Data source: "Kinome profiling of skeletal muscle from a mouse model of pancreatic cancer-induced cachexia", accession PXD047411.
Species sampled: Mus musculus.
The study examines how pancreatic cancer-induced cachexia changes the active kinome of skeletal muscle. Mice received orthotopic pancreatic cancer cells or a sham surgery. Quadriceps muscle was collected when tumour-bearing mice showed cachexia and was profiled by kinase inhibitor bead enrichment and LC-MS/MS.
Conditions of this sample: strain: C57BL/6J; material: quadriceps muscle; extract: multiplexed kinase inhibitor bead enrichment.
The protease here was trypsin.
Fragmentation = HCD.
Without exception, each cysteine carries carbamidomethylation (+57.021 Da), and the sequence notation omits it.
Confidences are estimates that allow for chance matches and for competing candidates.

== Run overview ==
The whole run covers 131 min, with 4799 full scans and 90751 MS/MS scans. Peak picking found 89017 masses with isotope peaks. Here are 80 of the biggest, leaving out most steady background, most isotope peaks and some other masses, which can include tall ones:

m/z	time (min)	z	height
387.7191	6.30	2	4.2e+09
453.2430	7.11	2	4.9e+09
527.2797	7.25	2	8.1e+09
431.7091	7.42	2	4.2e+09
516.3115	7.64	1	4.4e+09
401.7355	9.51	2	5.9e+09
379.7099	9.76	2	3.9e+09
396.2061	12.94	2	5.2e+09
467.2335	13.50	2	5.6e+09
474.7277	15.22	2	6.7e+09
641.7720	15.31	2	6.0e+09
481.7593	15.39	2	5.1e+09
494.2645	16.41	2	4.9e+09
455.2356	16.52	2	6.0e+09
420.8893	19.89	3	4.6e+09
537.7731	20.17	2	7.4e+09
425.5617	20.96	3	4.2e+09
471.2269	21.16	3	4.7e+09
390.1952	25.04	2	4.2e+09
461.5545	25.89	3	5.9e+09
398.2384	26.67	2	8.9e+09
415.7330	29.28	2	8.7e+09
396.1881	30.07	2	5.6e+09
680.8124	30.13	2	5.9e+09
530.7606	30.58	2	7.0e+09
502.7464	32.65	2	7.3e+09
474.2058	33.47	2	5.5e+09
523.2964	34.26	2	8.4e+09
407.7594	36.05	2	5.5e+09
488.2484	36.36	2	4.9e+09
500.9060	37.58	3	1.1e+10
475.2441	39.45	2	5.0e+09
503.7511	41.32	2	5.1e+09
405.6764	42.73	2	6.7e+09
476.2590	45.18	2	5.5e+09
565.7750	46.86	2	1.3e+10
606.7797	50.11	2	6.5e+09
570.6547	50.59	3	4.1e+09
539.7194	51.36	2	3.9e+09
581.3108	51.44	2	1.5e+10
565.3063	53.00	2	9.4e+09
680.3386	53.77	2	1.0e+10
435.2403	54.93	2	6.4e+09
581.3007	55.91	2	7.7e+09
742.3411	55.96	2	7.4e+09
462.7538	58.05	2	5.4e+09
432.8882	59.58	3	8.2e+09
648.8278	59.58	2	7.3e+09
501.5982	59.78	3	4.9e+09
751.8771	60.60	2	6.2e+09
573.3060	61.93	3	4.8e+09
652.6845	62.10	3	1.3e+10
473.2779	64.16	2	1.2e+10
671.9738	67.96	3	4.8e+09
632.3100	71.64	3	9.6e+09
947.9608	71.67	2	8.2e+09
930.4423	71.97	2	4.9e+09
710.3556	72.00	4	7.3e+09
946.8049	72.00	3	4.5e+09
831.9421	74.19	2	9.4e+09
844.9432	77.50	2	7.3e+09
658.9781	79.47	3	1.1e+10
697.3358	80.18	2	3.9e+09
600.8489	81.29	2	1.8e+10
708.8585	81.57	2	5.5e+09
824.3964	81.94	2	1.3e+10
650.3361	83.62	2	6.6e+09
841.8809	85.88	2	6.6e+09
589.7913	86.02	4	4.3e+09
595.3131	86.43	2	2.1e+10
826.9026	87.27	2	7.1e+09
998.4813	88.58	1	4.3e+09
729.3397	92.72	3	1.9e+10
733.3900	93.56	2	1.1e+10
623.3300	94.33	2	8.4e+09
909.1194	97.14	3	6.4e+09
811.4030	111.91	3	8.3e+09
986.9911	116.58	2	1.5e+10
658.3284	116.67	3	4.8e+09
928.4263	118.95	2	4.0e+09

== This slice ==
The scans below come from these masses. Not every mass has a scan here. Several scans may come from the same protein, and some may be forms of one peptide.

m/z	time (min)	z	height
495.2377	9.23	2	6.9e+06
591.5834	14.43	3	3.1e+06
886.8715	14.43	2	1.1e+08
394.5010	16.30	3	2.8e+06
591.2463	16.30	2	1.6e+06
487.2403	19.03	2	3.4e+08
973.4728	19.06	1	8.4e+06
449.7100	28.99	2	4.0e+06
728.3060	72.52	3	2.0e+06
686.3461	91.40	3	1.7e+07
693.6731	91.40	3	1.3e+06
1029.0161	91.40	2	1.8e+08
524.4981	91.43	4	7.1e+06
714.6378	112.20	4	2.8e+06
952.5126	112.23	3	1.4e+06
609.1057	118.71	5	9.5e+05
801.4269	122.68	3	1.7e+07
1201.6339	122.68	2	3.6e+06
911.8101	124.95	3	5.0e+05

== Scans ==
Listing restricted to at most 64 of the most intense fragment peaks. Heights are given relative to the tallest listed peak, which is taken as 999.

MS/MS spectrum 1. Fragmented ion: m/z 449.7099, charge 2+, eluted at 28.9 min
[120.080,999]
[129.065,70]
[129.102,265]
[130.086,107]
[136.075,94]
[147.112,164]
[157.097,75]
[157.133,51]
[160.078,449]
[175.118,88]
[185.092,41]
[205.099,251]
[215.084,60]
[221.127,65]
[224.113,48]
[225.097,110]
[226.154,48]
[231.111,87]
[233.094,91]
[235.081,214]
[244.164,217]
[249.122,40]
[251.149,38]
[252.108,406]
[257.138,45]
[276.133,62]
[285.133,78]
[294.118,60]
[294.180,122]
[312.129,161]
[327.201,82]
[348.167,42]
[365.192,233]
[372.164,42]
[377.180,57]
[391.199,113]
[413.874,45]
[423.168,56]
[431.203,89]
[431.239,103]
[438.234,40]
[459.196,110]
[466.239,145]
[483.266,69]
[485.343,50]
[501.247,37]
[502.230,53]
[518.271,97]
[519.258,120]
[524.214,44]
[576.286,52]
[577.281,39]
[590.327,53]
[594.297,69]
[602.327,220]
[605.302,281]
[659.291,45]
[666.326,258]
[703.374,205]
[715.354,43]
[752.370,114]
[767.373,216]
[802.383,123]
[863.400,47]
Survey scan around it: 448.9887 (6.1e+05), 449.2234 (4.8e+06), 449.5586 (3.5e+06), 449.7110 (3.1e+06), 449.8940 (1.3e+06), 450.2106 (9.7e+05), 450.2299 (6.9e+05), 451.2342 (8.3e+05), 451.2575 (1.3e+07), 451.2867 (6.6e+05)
Match: MTFQM[Oxidation]PK [firm, 99%]
Source protein: Myozenin-1 (Myoz1, Q9JK37)
Explained peaks: 120.08 = immonium F, 129.10 = y1-H2O, 666.33 = y5, 205.10 = a2, 602.33 = y5-CH4SO, 244.16 = y2, 767.37 = y6, 703.37 = y6-CH4SO, 147.11 = y1, 519.26 = y4, 391.20 = y3, 130.09 = y1-NH3, 233.09 = b2, 327.20 = y3-CH4SO, 215.08 = b2-H2O, 377.18 = internal-TFQ, 423.17 = internal-FQM[Oxidation], 502.23 = y4-NH3, 226.15 = y2-H2O, 524.21 = internal-TFQM[Oxidation], 501.25 = y4-H2O
Looks chimeric with: NHLTQFSSHFK (3+), giving 252.11 = b2, 294.18 = y2, 365.19 = b3, 431.24 = y3, 466.24 = b4, 518.27 = y4, 594.30 = b5, 605.30 = y5, 752.37 = y6

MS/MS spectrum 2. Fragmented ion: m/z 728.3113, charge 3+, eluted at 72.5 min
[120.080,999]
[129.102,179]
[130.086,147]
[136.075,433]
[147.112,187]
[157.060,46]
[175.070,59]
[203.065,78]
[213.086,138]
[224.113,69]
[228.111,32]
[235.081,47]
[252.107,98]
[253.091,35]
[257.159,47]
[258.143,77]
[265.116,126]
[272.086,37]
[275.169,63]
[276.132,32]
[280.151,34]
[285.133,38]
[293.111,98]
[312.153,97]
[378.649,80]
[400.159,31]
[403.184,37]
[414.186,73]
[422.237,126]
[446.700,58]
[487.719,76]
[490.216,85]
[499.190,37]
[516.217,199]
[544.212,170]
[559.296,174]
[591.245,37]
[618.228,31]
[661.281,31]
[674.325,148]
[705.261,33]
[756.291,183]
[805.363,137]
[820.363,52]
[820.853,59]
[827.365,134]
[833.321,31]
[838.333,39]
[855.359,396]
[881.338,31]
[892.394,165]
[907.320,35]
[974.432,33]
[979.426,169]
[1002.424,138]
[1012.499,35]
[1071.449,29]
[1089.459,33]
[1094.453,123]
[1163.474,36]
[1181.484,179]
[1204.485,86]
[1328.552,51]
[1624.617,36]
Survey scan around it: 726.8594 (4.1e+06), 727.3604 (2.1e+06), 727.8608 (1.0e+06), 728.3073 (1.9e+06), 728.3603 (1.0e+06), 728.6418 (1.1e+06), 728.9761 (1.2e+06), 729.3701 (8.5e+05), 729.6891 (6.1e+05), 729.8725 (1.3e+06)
Match: YENHPDVFSDSSMDHFQK [good, 90%]
Source protein: Myozenin-1 (Myoz1, Q9JK37)
Explained peaks: 120.08 = immonium F, 136.08 = immonium Y, 855.36 = b7, 516.22 = a4, 147.11 = y1, 756.29 = b6, 129.10 = y1-H2O, 1181.48 = y10, 559.30 = y4, 544.21 = b4, 979.43 = y8, 892.39 = y7, 674.33 = y5, 130.09 = y1-NH3, 213.09 = internal-PD, 1002.42 = b8, 805.36 = y6, 827.37 = a7, 422.24 = y3, 265.12 = a2, 1094.45 = y9, 293.11 = b2, 252.11 = internal-NH, 312.15 = internal-PDV, 1204.49 = b10, 490.22 = y8^2+, 378.65 = b6^2+, 203.07 = internal-SD, 258.14 = y2-NH3, 224.11 = internal-NH-CO, 275.17 = y2, 175.07 = internal-SS, 446.70 = y7^2+, 1328.55 = y11, 257.16 = y2-H2O, 157.06 = internal-SS-H2O, 838.33 = b7-NH3, 285.13 = internal-HF, 591.25 = y10^2+, 403.18 = y6^2+, 1624.62 = b14, 1163.47 = y10-H2O, 253.09 = internal-DH, 280.15 = y4^2+, 974.43 = a8, 1089.46 = b9, 276.13 = internal-FQ, 881.34 = b15^2+, 400.16 = internal-DHF, 661.28 = internal-PDVFSD, 1071.45 = b9-H2O

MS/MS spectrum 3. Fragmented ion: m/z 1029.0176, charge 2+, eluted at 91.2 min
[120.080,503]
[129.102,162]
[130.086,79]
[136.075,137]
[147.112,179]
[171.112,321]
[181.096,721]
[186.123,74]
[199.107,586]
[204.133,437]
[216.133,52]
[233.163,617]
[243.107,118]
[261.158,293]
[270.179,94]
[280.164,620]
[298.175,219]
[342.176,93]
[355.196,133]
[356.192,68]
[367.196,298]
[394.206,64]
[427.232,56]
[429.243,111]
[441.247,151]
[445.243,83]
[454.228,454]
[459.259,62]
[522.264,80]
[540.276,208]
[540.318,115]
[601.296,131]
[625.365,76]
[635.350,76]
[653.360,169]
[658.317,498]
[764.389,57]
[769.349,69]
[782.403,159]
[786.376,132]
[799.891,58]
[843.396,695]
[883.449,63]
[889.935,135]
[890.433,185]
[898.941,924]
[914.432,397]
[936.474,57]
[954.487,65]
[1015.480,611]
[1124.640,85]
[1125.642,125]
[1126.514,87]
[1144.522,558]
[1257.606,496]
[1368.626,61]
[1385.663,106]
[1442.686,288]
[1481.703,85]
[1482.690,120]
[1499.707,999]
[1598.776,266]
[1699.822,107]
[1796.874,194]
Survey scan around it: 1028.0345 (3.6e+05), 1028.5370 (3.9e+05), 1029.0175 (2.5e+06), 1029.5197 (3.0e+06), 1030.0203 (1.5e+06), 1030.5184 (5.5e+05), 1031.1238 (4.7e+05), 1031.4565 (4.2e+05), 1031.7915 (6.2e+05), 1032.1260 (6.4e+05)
Match: FLPTVGGQLETAGQGFSYGK [firm, 99%]
Source protein: Myozenin-1 (Myoz1, Q9JK37)
Explained peaks: 1499.71 = y15, 898.94 = y18^2+, 181.10 = internal-PT-H2O, 843.40 = y8, 280.16 = internal-PTV-H2O, 233.16 = a2, 1015.48 = y10, 199.11 = internal-PT, 1144.52 = y11, 120.08 = immonium F, 658.32 = y6, 1257.61 = y12, 454.23 = y4, 204.13 = y2, 914.43 = y9, 171.11 = internal-PT-CO, 367.20 = y3, 261.16 = b2, 1442.69 = y14, 1598.78 = y16, 298.18 = internal-PTV, 540.28 = internal-PTVGGQ, 1796.87 = y18, 890.43 = y18-NH3^2+, 147.11 = y1, 129.10 = y1-H2O, 441.25 = b4-H2O, 136.08 = immonium Y, 889.94 = y18-H2O^2+, 355.20 = internal-PTVG, 786.38 = y7, 601.30 = y5, 1482.69 = y15-NH3, 243.11 = internal-GGQ, 540.32 = b5-H2O, 1699.82 = y17, 1385.66 = y13, 342.18 = internal-VGGQ, 1126.51 = y11-H2O, 1481.70 = y15-H2O, 130.09 = y1-NH3, 186.12 = y2-H2O, 769.35 = y7-NH3, 356.19 = internal-GGQL, 459.26 = b4, 1368.63 = y13-NH3, 799.89 = y16^2+

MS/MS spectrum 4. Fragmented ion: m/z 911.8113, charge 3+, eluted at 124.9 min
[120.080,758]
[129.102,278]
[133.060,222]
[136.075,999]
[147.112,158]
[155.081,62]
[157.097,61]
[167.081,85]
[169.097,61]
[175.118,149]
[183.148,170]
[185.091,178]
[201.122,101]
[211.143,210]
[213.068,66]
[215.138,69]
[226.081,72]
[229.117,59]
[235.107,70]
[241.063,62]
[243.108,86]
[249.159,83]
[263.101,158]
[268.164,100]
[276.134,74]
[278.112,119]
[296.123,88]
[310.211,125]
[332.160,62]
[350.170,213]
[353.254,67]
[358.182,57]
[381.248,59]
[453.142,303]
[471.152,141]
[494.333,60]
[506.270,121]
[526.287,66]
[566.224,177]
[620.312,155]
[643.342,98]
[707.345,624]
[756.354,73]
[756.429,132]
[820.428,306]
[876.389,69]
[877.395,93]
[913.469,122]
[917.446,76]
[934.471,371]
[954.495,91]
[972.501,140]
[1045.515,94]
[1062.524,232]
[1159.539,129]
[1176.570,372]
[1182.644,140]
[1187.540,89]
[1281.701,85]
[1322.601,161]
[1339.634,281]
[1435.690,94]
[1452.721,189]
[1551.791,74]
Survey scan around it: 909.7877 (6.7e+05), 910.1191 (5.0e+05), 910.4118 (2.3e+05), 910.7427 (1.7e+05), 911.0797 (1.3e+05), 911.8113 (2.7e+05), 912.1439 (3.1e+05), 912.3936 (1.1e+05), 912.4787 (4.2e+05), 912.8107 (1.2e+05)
Match: FDLGPLLSEPLVLYNQNLSNRPSF [firm, 99%]
Source protein: Myozenin-1 (Myoz1, Q9JK37)
Explained peaks: 136.08 = immonium Y, 120.08 = immonium F, 707.35 = y6, 1176.57 = y10, 934.47 = y8, 820.43 = y7, 1339.63 = y11, 1062.52 = y9, 350.17 = y3, 211.14 = internal-PL, 1452.72 = y12, 185.09 = internal-PS, 183.15 = internal-PL-CO, 1322.60 = y11-NH3, 263.10 = b2, 620.31 = y5, 972.50 = b9, 1182.64 = b11, 756.43 = b7, 1159.54 = y10-NH3, 310.21 = internal-PLV, 506.27 = y4, 278.11 = internal-YN, 201.12 = internal-LS, 268.16 = internal-LGP, 643.34 = b6, 1435.69 = y12-NH3, 954.50 = b9-H2O, 243.11 = internal-NQ, 1281.70 = b12, 167.08 = internal-PS-H2O, 917.45 = y8-NH3, 1551.79 = y13, 235.11 = a2, 155.08 = internal-GP, 332.16 = y3-H2O, 157.10 = internal-PS-CO, 229.12 = internal-DL, 381.25 = internal-LGPL, 358.18 = internal-SNR

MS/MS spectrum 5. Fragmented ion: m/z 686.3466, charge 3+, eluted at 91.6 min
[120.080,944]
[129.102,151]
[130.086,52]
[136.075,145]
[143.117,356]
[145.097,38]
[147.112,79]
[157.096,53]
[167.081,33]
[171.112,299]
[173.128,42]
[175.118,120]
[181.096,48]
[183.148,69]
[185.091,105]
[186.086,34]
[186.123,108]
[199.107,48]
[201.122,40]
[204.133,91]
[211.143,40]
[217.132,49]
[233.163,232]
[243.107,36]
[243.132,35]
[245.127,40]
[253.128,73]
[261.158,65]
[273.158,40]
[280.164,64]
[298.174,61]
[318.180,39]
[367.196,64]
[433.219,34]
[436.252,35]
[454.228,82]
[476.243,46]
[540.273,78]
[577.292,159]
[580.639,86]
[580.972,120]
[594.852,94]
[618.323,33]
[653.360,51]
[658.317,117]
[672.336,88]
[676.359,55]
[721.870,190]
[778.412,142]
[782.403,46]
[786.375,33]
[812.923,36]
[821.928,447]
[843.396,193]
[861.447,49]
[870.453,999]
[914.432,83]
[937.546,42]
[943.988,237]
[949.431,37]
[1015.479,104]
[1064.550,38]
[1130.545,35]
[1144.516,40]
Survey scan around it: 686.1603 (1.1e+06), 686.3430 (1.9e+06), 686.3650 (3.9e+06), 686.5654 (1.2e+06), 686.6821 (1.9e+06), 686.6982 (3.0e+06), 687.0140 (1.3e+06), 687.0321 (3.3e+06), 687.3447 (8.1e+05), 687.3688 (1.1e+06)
The same neutral mass as scan 3, in a different charge state and at about the same time. Shared peaks include scan 3's y3, y4, y6, y7, y8, y9, y10 and y11.
Match: FLPTVGGQLETAGQGFSYGK [firm, 99%]
Source protein: Myozenin-1 (Myoz1, Q9JK37)
Explained peaks: 120.08 = immonium F, 233.16 = a2, 843.40 = y8, 129.10 = y1-H2O, 136.08 = immonium Y, 658.32 = y6, 186.12 = y2-H2O, 1015.48 = y10, 204.13 = y2, 914.43 = y9, 454.23 = y4, 147.11 = y1, 540.27 = internal-PTVGGQ, 261.16 = b2, 367.20 = y3, 280.16 = internal-PTV-H2O, 298.17 = internal-PTV, 130.09 = y1-NH3, 1144.52 = y11, 243.11 = internal-GGQ, 786.38 = y7

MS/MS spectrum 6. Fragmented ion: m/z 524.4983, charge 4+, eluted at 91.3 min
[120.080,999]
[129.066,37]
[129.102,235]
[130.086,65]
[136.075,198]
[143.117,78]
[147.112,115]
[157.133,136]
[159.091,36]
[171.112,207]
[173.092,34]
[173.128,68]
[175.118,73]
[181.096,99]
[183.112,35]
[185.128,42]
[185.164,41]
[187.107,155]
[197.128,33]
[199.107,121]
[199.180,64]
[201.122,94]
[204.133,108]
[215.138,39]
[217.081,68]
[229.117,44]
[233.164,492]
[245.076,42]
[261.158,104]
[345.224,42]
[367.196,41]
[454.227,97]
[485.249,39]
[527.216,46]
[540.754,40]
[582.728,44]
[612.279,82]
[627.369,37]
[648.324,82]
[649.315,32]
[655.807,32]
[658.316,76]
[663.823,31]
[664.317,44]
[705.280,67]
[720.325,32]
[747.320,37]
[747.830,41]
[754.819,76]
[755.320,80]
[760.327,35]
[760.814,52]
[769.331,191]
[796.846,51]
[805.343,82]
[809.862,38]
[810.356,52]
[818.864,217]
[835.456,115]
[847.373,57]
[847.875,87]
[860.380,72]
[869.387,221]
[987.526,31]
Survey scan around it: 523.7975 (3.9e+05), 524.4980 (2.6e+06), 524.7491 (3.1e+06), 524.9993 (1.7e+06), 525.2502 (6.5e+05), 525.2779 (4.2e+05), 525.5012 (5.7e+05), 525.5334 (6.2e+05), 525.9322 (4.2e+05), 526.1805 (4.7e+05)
Match: FLPTVGGQLETAGQGFSYGK, carrying a calcium ion in place of two protons (+37.947 Da) at an undetermined site [tentative, 40%]
Source protein: Myozenin-1 (Myoz1, Q9JK37), if the peptide is right
Explained peaks: 120.08 = immonium F, 233.16 = a2, 129.10 = y1-H2O, 869.39 = y17^2+, 818.86 = y16^2+, 171.11 = internal-PT-CO, 136.08 = immonium Y, 769.33 = y15^2+, 187.11 = y2-NH3, 199.11 = internal-PT, 147.11 = y1, 204.13 = y2, 261.16 = b2, 181.10 = internal-PT-H2O, 454.23 = y4, 201.12 = internal-TV, 658.32 = y6, 860.38 = y17-H2O^2+, 173.13 = internal-TV-CO, 130.09 = y1-NH3, 760.81 = y15-NH3^2+, 810.36 = y16-NH3^2+, 582.73 = y11-H2O^2+, 367.20 = y3, 809.86 = y16-H2O^2+, 129.07 = internal-AG, 183.11 = internal-TV-H2O, 760.33 = y15-H2O^2+, 173.09 = internal-TA

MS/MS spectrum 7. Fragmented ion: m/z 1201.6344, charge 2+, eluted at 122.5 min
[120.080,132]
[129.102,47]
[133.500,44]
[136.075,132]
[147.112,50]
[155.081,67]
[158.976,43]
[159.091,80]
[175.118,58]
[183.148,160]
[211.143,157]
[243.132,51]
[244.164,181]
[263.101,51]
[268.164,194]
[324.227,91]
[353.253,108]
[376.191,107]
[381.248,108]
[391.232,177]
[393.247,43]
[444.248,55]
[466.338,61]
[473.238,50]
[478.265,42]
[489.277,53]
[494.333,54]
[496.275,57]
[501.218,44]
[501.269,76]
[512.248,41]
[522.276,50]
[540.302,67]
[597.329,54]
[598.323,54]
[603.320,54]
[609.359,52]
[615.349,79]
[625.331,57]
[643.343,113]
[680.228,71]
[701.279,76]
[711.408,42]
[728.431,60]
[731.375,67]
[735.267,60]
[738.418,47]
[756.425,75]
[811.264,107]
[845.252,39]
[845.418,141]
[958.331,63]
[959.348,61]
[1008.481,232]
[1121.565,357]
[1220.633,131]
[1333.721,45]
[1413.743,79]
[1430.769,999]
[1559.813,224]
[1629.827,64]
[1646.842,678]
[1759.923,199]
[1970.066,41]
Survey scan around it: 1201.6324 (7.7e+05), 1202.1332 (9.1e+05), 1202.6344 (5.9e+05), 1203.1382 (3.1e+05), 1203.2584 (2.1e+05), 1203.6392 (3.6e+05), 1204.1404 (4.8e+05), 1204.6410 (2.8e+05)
Relative to scan 4, this peptide measures about 331.16 Da lighter. Shared peaks include that scan's b2, b6 and b7. Moved by the same mass: scan 4's y4 to 175.12 (y1 here), y7 to 489.28 (y4 here), y8 to 603.32 (y5 here), y9 to 731.38 (y6 here), y10 to 845.42 (y7 here).
Match: FDLGPLLSEPLVLYNQNLSNR [firm, 99%]
Source protein: Myozenin-1 (Myoz1, Q9JK37)
Explained peaks: 1430.77 = y12, 1646.84 = y14, 1121.57 = y9, 1008.48 = y8, 1559.81 = y13, 1759.92 = y15, 268.16 = internal-LGP, 183.15 = internal-PL-CO, 211.14 = internal-PL, 845.42 = y7, 120.08 = immonium F, 136.08 = immonium Y, 1220.63 = y10, 643.34 = b6, 381.25 = internal-LGPL, 324.23 = internal-PLL, 1413.74 = y12-NH3, 615.35 = a6, 756.43 = b7, 540.30 = internal-PLLSE, 155.08 = internal-GP, 731.38 = y6, 1629.83 = y14-NH3, 728.43 = a7, 175.12 = y1, 625.33 = b6-H2O, 603.32 = y5, 489.28 = y4, 263.10 = b2, 738.42 = b7-H2O, 1333.72 = y11, 512.25 = b5-H2O, 1970.07 = y17

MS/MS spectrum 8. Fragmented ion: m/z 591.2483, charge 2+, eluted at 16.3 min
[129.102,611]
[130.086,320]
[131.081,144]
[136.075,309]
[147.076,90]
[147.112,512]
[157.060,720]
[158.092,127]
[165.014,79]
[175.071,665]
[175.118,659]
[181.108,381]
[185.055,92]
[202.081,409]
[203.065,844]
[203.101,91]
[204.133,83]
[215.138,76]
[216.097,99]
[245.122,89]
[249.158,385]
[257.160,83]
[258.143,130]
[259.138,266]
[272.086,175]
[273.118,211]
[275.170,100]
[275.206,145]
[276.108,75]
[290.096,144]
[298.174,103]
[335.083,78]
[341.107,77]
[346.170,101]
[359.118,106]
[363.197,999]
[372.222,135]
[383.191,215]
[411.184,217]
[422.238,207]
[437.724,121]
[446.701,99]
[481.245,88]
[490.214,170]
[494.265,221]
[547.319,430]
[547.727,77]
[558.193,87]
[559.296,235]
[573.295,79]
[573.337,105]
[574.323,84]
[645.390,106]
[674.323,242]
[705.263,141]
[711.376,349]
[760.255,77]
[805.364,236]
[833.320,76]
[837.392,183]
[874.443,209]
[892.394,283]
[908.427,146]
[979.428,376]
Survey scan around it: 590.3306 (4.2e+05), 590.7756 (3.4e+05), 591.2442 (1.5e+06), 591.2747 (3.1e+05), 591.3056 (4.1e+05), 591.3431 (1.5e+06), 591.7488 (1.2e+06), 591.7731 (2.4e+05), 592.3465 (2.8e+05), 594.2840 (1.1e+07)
Against scan 2, this peptide measures about 1001.43 Da lighter. The peaks in common include scan 2's y3, y4, y5, y6, y7, y7^2+, y8 and y8^2+.
Match: SDSSMDHFQK [firm, 99%]
Source protein: Myozenin-1 (Myoz1, Q9JK37)
Explained peaks: 203.07 = b2, 175.07 = a2, 129.10 = y1-H2O, 147.11 = y1, 979.43 = y8, 130.09 = y1-NH3, 892.39 = y7, 674.32 = y5, 805.36 = y6, 559.30 = y4, 422.24 = y3, 272.09 = b3-H2O, 490.21 = y8^2+, 290.10 = b3, 258.14 = y2-NH3, 359.12 = b4-H2O, 275.17 = y2, 446.70 = y7^2+, 185.06 = b2-H2O, 257.16 = y2-H2O, 547.73 = y9^2+, 760.26 = b7

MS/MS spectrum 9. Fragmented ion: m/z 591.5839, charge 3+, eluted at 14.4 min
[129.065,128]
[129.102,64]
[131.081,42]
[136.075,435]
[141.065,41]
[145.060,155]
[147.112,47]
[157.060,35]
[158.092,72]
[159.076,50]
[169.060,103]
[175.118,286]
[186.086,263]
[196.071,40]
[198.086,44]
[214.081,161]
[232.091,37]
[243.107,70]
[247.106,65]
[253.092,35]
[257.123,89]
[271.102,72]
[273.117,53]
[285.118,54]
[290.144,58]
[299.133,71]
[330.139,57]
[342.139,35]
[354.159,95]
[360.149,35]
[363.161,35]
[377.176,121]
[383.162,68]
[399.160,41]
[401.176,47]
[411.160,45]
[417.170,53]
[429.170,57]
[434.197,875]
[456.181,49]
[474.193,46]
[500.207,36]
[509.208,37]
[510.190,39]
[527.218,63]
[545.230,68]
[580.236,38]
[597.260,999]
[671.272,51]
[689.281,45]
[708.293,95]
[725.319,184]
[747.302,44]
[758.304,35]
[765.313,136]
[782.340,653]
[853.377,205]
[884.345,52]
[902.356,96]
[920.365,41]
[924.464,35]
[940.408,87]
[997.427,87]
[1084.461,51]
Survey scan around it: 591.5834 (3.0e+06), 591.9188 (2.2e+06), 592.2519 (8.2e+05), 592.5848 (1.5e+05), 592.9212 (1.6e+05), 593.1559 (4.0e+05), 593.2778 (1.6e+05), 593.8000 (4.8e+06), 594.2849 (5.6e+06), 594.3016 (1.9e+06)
Match: GSSGGQAGSSGSAGQYGSDR [firm, 99%]
Source protein: Myozenin-1 (Myoz1, Q9JK37)
Explained peaks: 597.26 = y5, 434.20 = y4, 782.34 = y7, 136.08 = immonium Y, 175.12 = y1, 186.09 = internal-GQ, 853.38 = y8, 725.32 = y6, 214.08 = b3-H2O, 145.06 = b2, 765.31 = y7-NH3, 129.07 = internal-AG, 377.18 = y3, 902.36 = b12-H2O, 708.29 = y6-NH3, 354.16 = y6-H2O^2+, 257.12 = internal-GQA, 940.41 = y9, 997.43 = y10, 158.09 = y1-NH3, 271.10 = b4-H2O, 299.13 = y5^2+, 243.11 = internal-GGQ, 383.16 = y7-NH3^2+, 545.23 = b7, 527.22 = b7-H2O, 290.14 = y2, 330.14 = internal-SGGQ, 417.17 = y4-NH3, 273.12 = y2-NH3, 671.27 = b9-H2O, 1084.46 = y11, 159.08 = internal-SA, 456.18 = b6-H2O, 474.19 = b6, 689.28 = b9, 131.08 = internal-SA-CO, 920.37 = b12, 141.07 = internal-SA-H2O, 580.24 = y5-NH3, 232.09 = b3, 360.15 = y3-NH3, 363.16 = y6^2+, 758.30 = b10-H2O

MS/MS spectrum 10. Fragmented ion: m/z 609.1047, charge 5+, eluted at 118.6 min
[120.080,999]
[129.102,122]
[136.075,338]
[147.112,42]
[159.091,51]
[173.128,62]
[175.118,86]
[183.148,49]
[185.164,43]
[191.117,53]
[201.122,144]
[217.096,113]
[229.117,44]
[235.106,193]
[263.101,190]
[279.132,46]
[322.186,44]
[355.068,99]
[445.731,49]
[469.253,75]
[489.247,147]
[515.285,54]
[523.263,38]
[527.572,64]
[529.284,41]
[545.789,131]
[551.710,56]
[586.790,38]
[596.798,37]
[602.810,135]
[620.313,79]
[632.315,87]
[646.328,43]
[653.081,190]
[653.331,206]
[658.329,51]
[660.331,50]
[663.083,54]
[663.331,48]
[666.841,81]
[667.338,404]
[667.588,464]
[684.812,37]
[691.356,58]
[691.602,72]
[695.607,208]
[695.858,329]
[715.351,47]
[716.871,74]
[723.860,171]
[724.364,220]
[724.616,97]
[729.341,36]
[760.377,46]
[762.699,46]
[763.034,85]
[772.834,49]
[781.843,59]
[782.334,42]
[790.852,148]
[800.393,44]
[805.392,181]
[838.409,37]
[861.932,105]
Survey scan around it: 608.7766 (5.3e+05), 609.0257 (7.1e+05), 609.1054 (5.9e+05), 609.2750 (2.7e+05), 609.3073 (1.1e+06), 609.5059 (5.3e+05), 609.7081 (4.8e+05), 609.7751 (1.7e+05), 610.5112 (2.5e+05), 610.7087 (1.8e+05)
Match: FDLGPLLSEPLVLYNQNLSNRPSFNR plus a calcium ion in place of two protons (+37.947 Da), site not determined [good, 90%]
Source protein: Myozenin-1 (Myoz1, Q9JK37)
Explained peaks: 120.08 = immonium F, 136.08 = immonium Y, 724.36 = y12^2+ 13C, 235.11 = a2, 263.10 = b2, 805.39 = y13^2+, 723.86 = y12^2+, 489.25 = y8^2+, 201.12 = internal-LS, 602.81 = y10^2+, 545.79 = y9^2+, 861.93 = y14^2+, 175.12 = y1, 763.03 = y19^3+ 13C, 666.84 = y11^2+, 620.31 = y5, 173.13 = internal-LS-CO, 658.33 = y11-NH3^2+, 445.73 = y7^2+, 715.35 = y12-NH3^2+, 762.70 = y19^3+, 229.12 = internal-DL, 800.39 = y20^3+, 523.26 = y4

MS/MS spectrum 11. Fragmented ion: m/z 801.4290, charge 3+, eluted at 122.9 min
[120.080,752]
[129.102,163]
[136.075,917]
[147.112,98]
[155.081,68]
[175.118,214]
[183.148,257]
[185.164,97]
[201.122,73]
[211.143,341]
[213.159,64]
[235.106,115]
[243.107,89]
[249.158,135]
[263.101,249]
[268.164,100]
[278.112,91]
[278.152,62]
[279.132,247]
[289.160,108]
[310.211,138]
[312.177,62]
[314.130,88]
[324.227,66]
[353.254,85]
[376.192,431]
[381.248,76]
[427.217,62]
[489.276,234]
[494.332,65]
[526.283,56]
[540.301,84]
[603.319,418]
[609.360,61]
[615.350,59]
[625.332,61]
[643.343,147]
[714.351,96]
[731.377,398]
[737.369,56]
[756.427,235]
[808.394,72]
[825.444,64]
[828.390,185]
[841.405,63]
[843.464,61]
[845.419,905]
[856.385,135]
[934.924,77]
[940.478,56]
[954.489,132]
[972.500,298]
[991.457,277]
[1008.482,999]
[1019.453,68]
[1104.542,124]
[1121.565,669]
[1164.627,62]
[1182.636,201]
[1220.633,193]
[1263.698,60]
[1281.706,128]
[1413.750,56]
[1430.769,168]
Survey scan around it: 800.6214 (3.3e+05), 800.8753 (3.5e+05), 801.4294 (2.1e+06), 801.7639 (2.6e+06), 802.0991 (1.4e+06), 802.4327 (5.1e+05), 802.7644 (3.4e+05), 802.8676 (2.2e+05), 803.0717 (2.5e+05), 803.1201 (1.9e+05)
Same neutral mass as scan 7, at another charge and at about the same time. Recurring here: that scan's y4, y5, y6, y7, y8, y9, y10 and y12.
Match: FDLGPLLSEPLVLYNQNLSNR [firm, 99%]
Source protein: Myozenin-1 (Myoz1, Q9JK37)
Explained peaks: 1008.48 = y8, 136.08 = immonium Y, 845.42 = y7, 120.08 = immonium F, 1121.57 = y9, 603.32 = y5, 731.38 = y6, 211.14 = internal-PL, 972.50 = b9, 991.46 = y8-NH3, 183.15 = internal-PL-CO, 263.10 = b2, 756.43 = b7, 489.28 = y4, 175.12 = y1, 1182.64 = b11, 1220.63 = y10, 828.39 = y7-NH3, 1430.77 = y12, 643.34 = b6, 310.21 = internal-PLV, 954.49 = b9-H2O, 1281.71 = b12, 1104.54 = y9-NH3, 235.11 = a2, 289.16 = y2, 268.16 = internal-LGP, 185.16 = internal-LV-CO, 714.35 = y6-NH3, 278.11 = internal-YN, 243.11 = internal-NQ, 540.30 = internal-PLLSE, 381.25 = internal-LGPL, 201.12 = internal-LS, 155.08 = internal-GP, 324.23 = internal-PLL, 825.44 = b8-H2O, 213.16 = internal-LV, 427.22 = internal-LSEP, 1164.63 = b11-H2O, 843.46 = b8, 625.33 = b6-H2O, 1263.70 = b12-H2O, 615.35 = a6, 1413.75 = y12-NH3

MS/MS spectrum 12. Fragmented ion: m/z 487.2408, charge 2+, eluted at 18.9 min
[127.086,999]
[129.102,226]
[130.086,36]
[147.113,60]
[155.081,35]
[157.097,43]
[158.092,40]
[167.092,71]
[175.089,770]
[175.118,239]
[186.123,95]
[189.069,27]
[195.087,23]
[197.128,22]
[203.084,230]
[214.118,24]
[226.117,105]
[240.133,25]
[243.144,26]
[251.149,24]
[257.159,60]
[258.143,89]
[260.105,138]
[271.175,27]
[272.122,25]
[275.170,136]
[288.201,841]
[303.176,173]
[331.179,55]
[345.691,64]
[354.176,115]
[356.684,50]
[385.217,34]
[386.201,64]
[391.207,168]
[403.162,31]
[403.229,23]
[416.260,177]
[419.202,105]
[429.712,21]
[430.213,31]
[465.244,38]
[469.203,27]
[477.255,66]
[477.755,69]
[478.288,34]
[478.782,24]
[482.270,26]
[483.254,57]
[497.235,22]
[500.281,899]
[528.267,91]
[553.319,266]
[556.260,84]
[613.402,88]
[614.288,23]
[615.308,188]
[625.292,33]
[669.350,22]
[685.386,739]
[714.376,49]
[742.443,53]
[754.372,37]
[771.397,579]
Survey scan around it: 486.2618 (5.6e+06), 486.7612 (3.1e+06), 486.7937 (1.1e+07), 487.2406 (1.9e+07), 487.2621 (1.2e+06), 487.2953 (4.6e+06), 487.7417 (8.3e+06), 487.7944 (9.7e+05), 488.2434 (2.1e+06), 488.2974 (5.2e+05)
Match: AMGVDPQQK [firm, 99%]
Source protein: Myozenin-1 (Myoz1, Q9JK37)
Explained peaks: 500.28 = y4, 175.09 = a2, 771.40 = y7, 203.08 = b2, 129.10 = y1-H2O, 615.31 = y5, 260.11 = b3, 275.17 = y2, 354.18 = internal-PQQ, 258.14 = y2-NH3, 386.20 = y7^2+, 147.11 = y1, 257.16 = y2-H2O, 483.25 = y4-NH3, 714.38 = y6, 754.37 = y7-NH3, 130.09 = y1-NH3, 385.22 = y3-H2O, 403.16 = internal-MGVD, 469.20 = internal-DPQQ, 482.27 = y4-H2O, 272.12 = internal-GVD, 403.23 = y3

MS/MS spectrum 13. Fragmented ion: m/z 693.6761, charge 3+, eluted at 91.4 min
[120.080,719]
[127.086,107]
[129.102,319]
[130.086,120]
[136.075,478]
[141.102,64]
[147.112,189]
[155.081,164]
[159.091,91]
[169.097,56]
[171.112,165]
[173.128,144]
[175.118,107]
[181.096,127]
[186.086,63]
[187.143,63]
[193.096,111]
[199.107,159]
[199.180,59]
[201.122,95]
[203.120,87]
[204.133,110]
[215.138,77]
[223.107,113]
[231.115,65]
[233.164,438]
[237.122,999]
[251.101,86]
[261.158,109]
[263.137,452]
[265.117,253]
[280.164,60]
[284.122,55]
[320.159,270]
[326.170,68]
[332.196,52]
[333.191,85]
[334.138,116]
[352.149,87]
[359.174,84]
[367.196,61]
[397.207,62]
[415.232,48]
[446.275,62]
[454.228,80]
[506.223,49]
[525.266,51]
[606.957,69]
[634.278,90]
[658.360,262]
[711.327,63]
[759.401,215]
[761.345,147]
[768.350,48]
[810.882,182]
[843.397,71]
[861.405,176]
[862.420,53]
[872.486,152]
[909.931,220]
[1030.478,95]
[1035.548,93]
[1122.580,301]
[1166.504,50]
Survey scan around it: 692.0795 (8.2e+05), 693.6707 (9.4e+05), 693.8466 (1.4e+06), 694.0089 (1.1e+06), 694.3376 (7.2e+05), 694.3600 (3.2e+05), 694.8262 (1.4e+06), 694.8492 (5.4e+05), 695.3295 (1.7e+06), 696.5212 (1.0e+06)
Relative to scan 3, this peptide measures about 21.99 Da heavier. Shared peaks include that scan's b2, y1, y2, y3, y4 and y8. Moved by the same mass, divided by the ion's charge: that scan's y11 to 1166.50, y16^2+ to 810.88, y18^2+ to 909.93.
Match: FLPTVGGQLETAGQGFSYGK with a sodium ion in place of a proton (+21.982 Da); the site is not settled [good, 90%]
Source protein: Myozenin-1 (Myoz1, Q9JK37)
Explained peaks: 120.08 = immonium F, 136.08 = immonium Y, 233.16 = a2, 129.10 = y1-H2O, 909.93 = y18^2+, 147.11 = y1, 810.88 = y16^2+, 861.41 = y17^2+, 761.35 = y15^2+, 130.09 = y1-NH3, 204.13 = y2, 261.16 = b2, 454.23 = y4, 843.40 = y8, 606.96 = y18^3+, 367.20 = y3, 1166.50 = y11

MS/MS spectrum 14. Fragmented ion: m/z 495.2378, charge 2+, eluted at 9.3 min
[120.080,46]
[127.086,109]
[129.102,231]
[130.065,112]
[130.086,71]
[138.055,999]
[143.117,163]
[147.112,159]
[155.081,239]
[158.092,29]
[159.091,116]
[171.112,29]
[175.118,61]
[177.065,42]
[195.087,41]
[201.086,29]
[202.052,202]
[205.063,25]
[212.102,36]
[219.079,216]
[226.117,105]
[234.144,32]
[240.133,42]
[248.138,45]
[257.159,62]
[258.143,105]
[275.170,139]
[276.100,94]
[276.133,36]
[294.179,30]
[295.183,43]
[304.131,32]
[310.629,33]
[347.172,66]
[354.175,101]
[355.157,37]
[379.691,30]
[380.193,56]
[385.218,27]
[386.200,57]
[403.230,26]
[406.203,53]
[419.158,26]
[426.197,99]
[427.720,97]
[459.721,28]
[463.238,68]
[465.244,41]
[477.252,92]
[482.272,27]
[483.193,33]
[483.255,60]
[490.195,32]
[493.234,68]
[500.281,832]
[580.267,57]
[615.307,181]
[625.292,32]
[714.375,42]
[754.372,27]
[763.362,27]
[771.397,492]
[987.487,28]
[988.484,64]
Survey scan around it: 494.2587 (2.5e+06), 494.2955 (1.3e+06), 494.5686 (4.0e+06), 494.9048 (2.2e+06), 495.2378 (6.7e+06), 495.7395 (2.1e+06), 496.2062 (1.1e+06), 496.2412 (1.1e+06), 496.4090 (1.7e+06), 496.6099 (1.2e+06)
Compared with scan 12, this peptide measures about 15.99 Da heavier. Recurring here: that scan's y1, y2, y3, y4, y5, y6, y7 and y7^2+. Moved by the same mass: that scan's b2 to 219.08, b3 to 276.10.
Match: AM[Oxidation]GVDPQQK [firm, 99%]
Source protein: Myozenin-1 (Myoz1, Q9JK37)
Explained peaks: 500.28 = y4, 771.40 = y7, 155.08 = b2-CH4SO, 129.10 = y1-H2O, 219.08 = b2, 615.31 = y5, 147.11 = y1, 275.17 = y2, 258.14 = y2-NH3, 354.18 = internal-PQQ, 426.20 = b5-CH4SO, 427.72 = y8-CH4SO^2+, 276.10 = b3, 130.09 = y1-NH3, 463.24 = parent-CH4SO^2+, 257.16 = y2-H2O, 483.26 = y4-NH3, 386.20 = y7^2+, 714.38 = y6, 212.10 = b3-CH4SO, 490.20 = b5, 304.13 = internal-M[Oxidation]GV, 459.72 = y8^2+, 385.22 = y3-H2O, 754.37 = y7-NH3, 482.27 = y4-H2O, 419.16 = internal-M[Oxidation]GVD, 403.23 = y3

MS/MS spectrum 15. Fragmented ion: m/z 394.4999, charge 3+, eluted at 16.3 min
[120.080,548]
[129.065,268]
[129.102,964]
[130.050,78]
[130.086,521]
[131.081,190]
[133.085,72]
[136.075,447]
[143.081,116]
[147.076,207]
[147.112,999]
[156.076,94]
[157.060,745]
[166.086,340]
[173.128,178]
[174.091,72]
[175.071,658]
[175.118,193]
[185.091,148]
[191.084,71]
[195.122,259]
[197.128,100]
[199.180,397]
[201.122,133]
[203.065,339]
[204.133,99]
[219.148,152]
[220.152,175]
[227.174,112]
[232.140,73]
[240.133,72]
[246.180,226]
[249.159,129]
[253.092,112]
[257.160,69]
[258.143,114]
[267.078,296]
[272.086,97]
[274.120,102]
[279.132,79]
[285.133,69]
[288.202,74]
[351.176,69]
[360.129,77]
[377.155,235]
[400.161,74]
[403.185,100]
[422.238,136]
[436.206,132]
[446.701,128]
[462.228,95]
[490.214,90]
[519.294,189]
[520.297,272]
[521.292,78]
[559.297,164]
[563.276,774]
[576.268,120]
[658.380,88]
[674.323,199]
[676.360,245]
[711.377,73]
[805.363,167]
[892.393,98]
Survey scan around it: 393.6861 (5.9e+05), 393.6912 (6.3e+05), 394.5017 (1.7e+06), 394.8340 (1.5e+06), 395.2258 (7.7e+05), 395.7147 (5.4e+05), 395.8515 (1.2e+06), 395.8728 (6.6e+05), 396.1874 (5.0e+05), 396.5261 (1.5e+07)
Same neutral mass as scan 8, at another charge and at about the same time. The peaks in common include that scan's y1, y3, y4, y5, y6, y7, y7^2+ and y8^2+.
Match: SDSSMDHFQK [firm, 99%]
Source protein: Myozenin-1 (Myoz1, Q9JK37)
Explained peaks: 147.11 = y1, 129.10 = y1-H2O, 175.07 = a2, 120.08 = immonium F, 130.09 = y1-NH3, 203.07 = b2, 674.32 = y5, 805.36 = y6, 559.30 = y4, 422.24 = y3, 446.70 = y7^2+, 258.14 = y2-NH3, 403.19 = y6^2+, 892.39 = y7, 272.09 = b3-H2O, 490.21 = y8^2+, 400.16 = internal-DHF, 257.16 = y2-H2O

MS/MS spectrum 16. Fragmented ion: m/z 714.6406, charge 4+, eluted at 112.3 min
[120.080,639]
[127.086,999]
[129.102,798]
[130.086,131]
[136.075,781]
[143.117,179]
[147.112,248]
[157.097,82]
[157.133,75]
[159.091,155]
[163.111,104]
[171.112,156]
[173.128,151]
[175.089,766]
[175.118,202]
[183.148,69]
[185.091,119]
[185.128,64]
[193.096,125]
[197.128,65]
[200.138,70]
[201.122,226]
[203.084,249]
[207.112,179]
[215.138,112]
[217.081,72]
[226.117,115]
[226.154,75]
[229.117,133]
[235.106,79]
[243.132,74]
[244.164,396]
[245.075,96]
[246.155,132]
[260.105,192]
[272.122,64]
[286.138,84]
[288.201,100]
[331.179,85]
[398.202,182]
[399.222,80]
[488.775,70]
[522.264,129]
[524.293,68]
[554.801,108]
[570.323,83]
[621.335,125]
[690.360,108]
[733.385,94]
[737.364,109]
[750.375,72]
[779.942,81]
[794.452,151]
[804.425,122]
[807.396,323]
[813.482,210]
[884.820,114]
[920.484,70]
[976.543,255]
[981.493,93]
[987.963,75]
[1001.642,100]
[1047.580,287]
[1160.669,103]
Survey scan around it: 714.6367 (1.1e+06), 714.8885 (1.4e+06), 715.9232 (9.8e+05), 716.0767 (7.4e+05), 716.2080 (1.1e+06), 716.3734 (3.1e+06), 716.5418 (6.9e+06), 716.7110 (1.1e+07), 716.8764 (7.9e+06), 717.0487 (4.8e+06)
Match: AMGVDPQQKVELGIDLLAYGAKAELPK isolated at M+1 [good, 90%]
Source protein: Myozenin-1 (Myoz1, Q9JK37)
Explained peaks: 129.10 = y1-H2O, 136.08 = immonium Y, 175.09 = a2, 244.16 = y2, 1047.58 = y10, 976.54 = y9, 203.08 = b2, 147.11 = y1, 813.48 = y8, 260.11 = b3, 794.45 = y22^3+, 130.09 = y1-NH3, 884.82 = y25^3+, 1160.67 = y11, 286.14 = internal-GID, 779.94 = y15^2+, 399.22 = internal-VELG, 226.15 = y2-H2O, 488.78 = y9^2+, 524.29 = y10^2+, 272.12 = internal-GVD

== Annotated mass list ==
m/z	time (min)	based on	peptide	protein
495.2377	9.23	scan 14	AM[Oxidation]GVDPQQK	Myoz1
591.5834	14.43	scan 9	GSSGGQAGSSGSAGQYGSDR	Myoz1
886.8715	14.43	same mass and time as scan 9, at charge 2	GSSGGQAGSSGSAGQYGSDR	Myoz1
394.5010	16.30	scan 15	SDSSMDHFQK	Myoz1
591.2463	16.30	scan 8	SDSSMDHFQK	Myoz1
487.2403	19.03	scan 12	AMGVDPQQK	Myoz1
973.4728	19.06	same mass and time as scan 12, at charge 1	AMGVDPQQK	Myoz1
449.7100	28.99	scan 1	MTFQM[Oxidation]PK	Myoz1
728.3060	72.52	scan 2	YENHPDVFSDSSMDHFQK	Myoz1
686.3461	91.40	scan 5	FLPTVGGQLETAGQGFSYGK	Myoz1
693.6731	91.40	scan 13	FLPTVGGQLETAGQGFSYGK with a sodium ion in place of a proton (+21.982 Da) (unlocalised)	Myoz1
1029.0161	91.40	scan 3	FLPTVGGQLETAGQGFSYGK	Myoz1
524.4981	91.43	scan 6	FLPTVGGQLETAGQGFSYGK, carrying a calcium ion in place of two protons (+37.947 Da) at an undetermined site (only a guess)	Myoz1, if the peptide is right
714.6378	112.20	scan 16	AMGVDPQQKVELGIDLLAYGAKAELPK isolated at M+1	Myoz1
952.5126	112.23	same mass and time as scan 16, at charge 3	AMGVDPQQKVELGIDLLAYGAKAELPK isolated at M+1	Myoz1
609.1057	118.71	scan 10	FDLGPLLSEPLVLYNQNLSNRPSFNR, carrying a calcium ion in place of two protons (+37.947 Da) at an undetermined site	Myoz1
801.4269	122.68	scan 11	FDLGPLLSEPLVLYNQNLSNR	Myoz1
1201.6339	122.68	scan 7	FDLGPLLSEPLVLYNQNLSNR	Myoz1
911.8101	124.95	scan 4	FDLGPLLSEPLVLYNQNLSNRPSF	Myoz1

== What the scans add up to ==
- Scans 1, 2, 3, 4, 5, 7, 8, 9, 10, 11, 12, 13, 14, 15 and 16: 10 peptides of Myozenin-1 (Myoz1, Q9JK37). These scans cover residues 72-129, 188-214 and 235-267 of its 296 residues. Scan 6 may belong here too.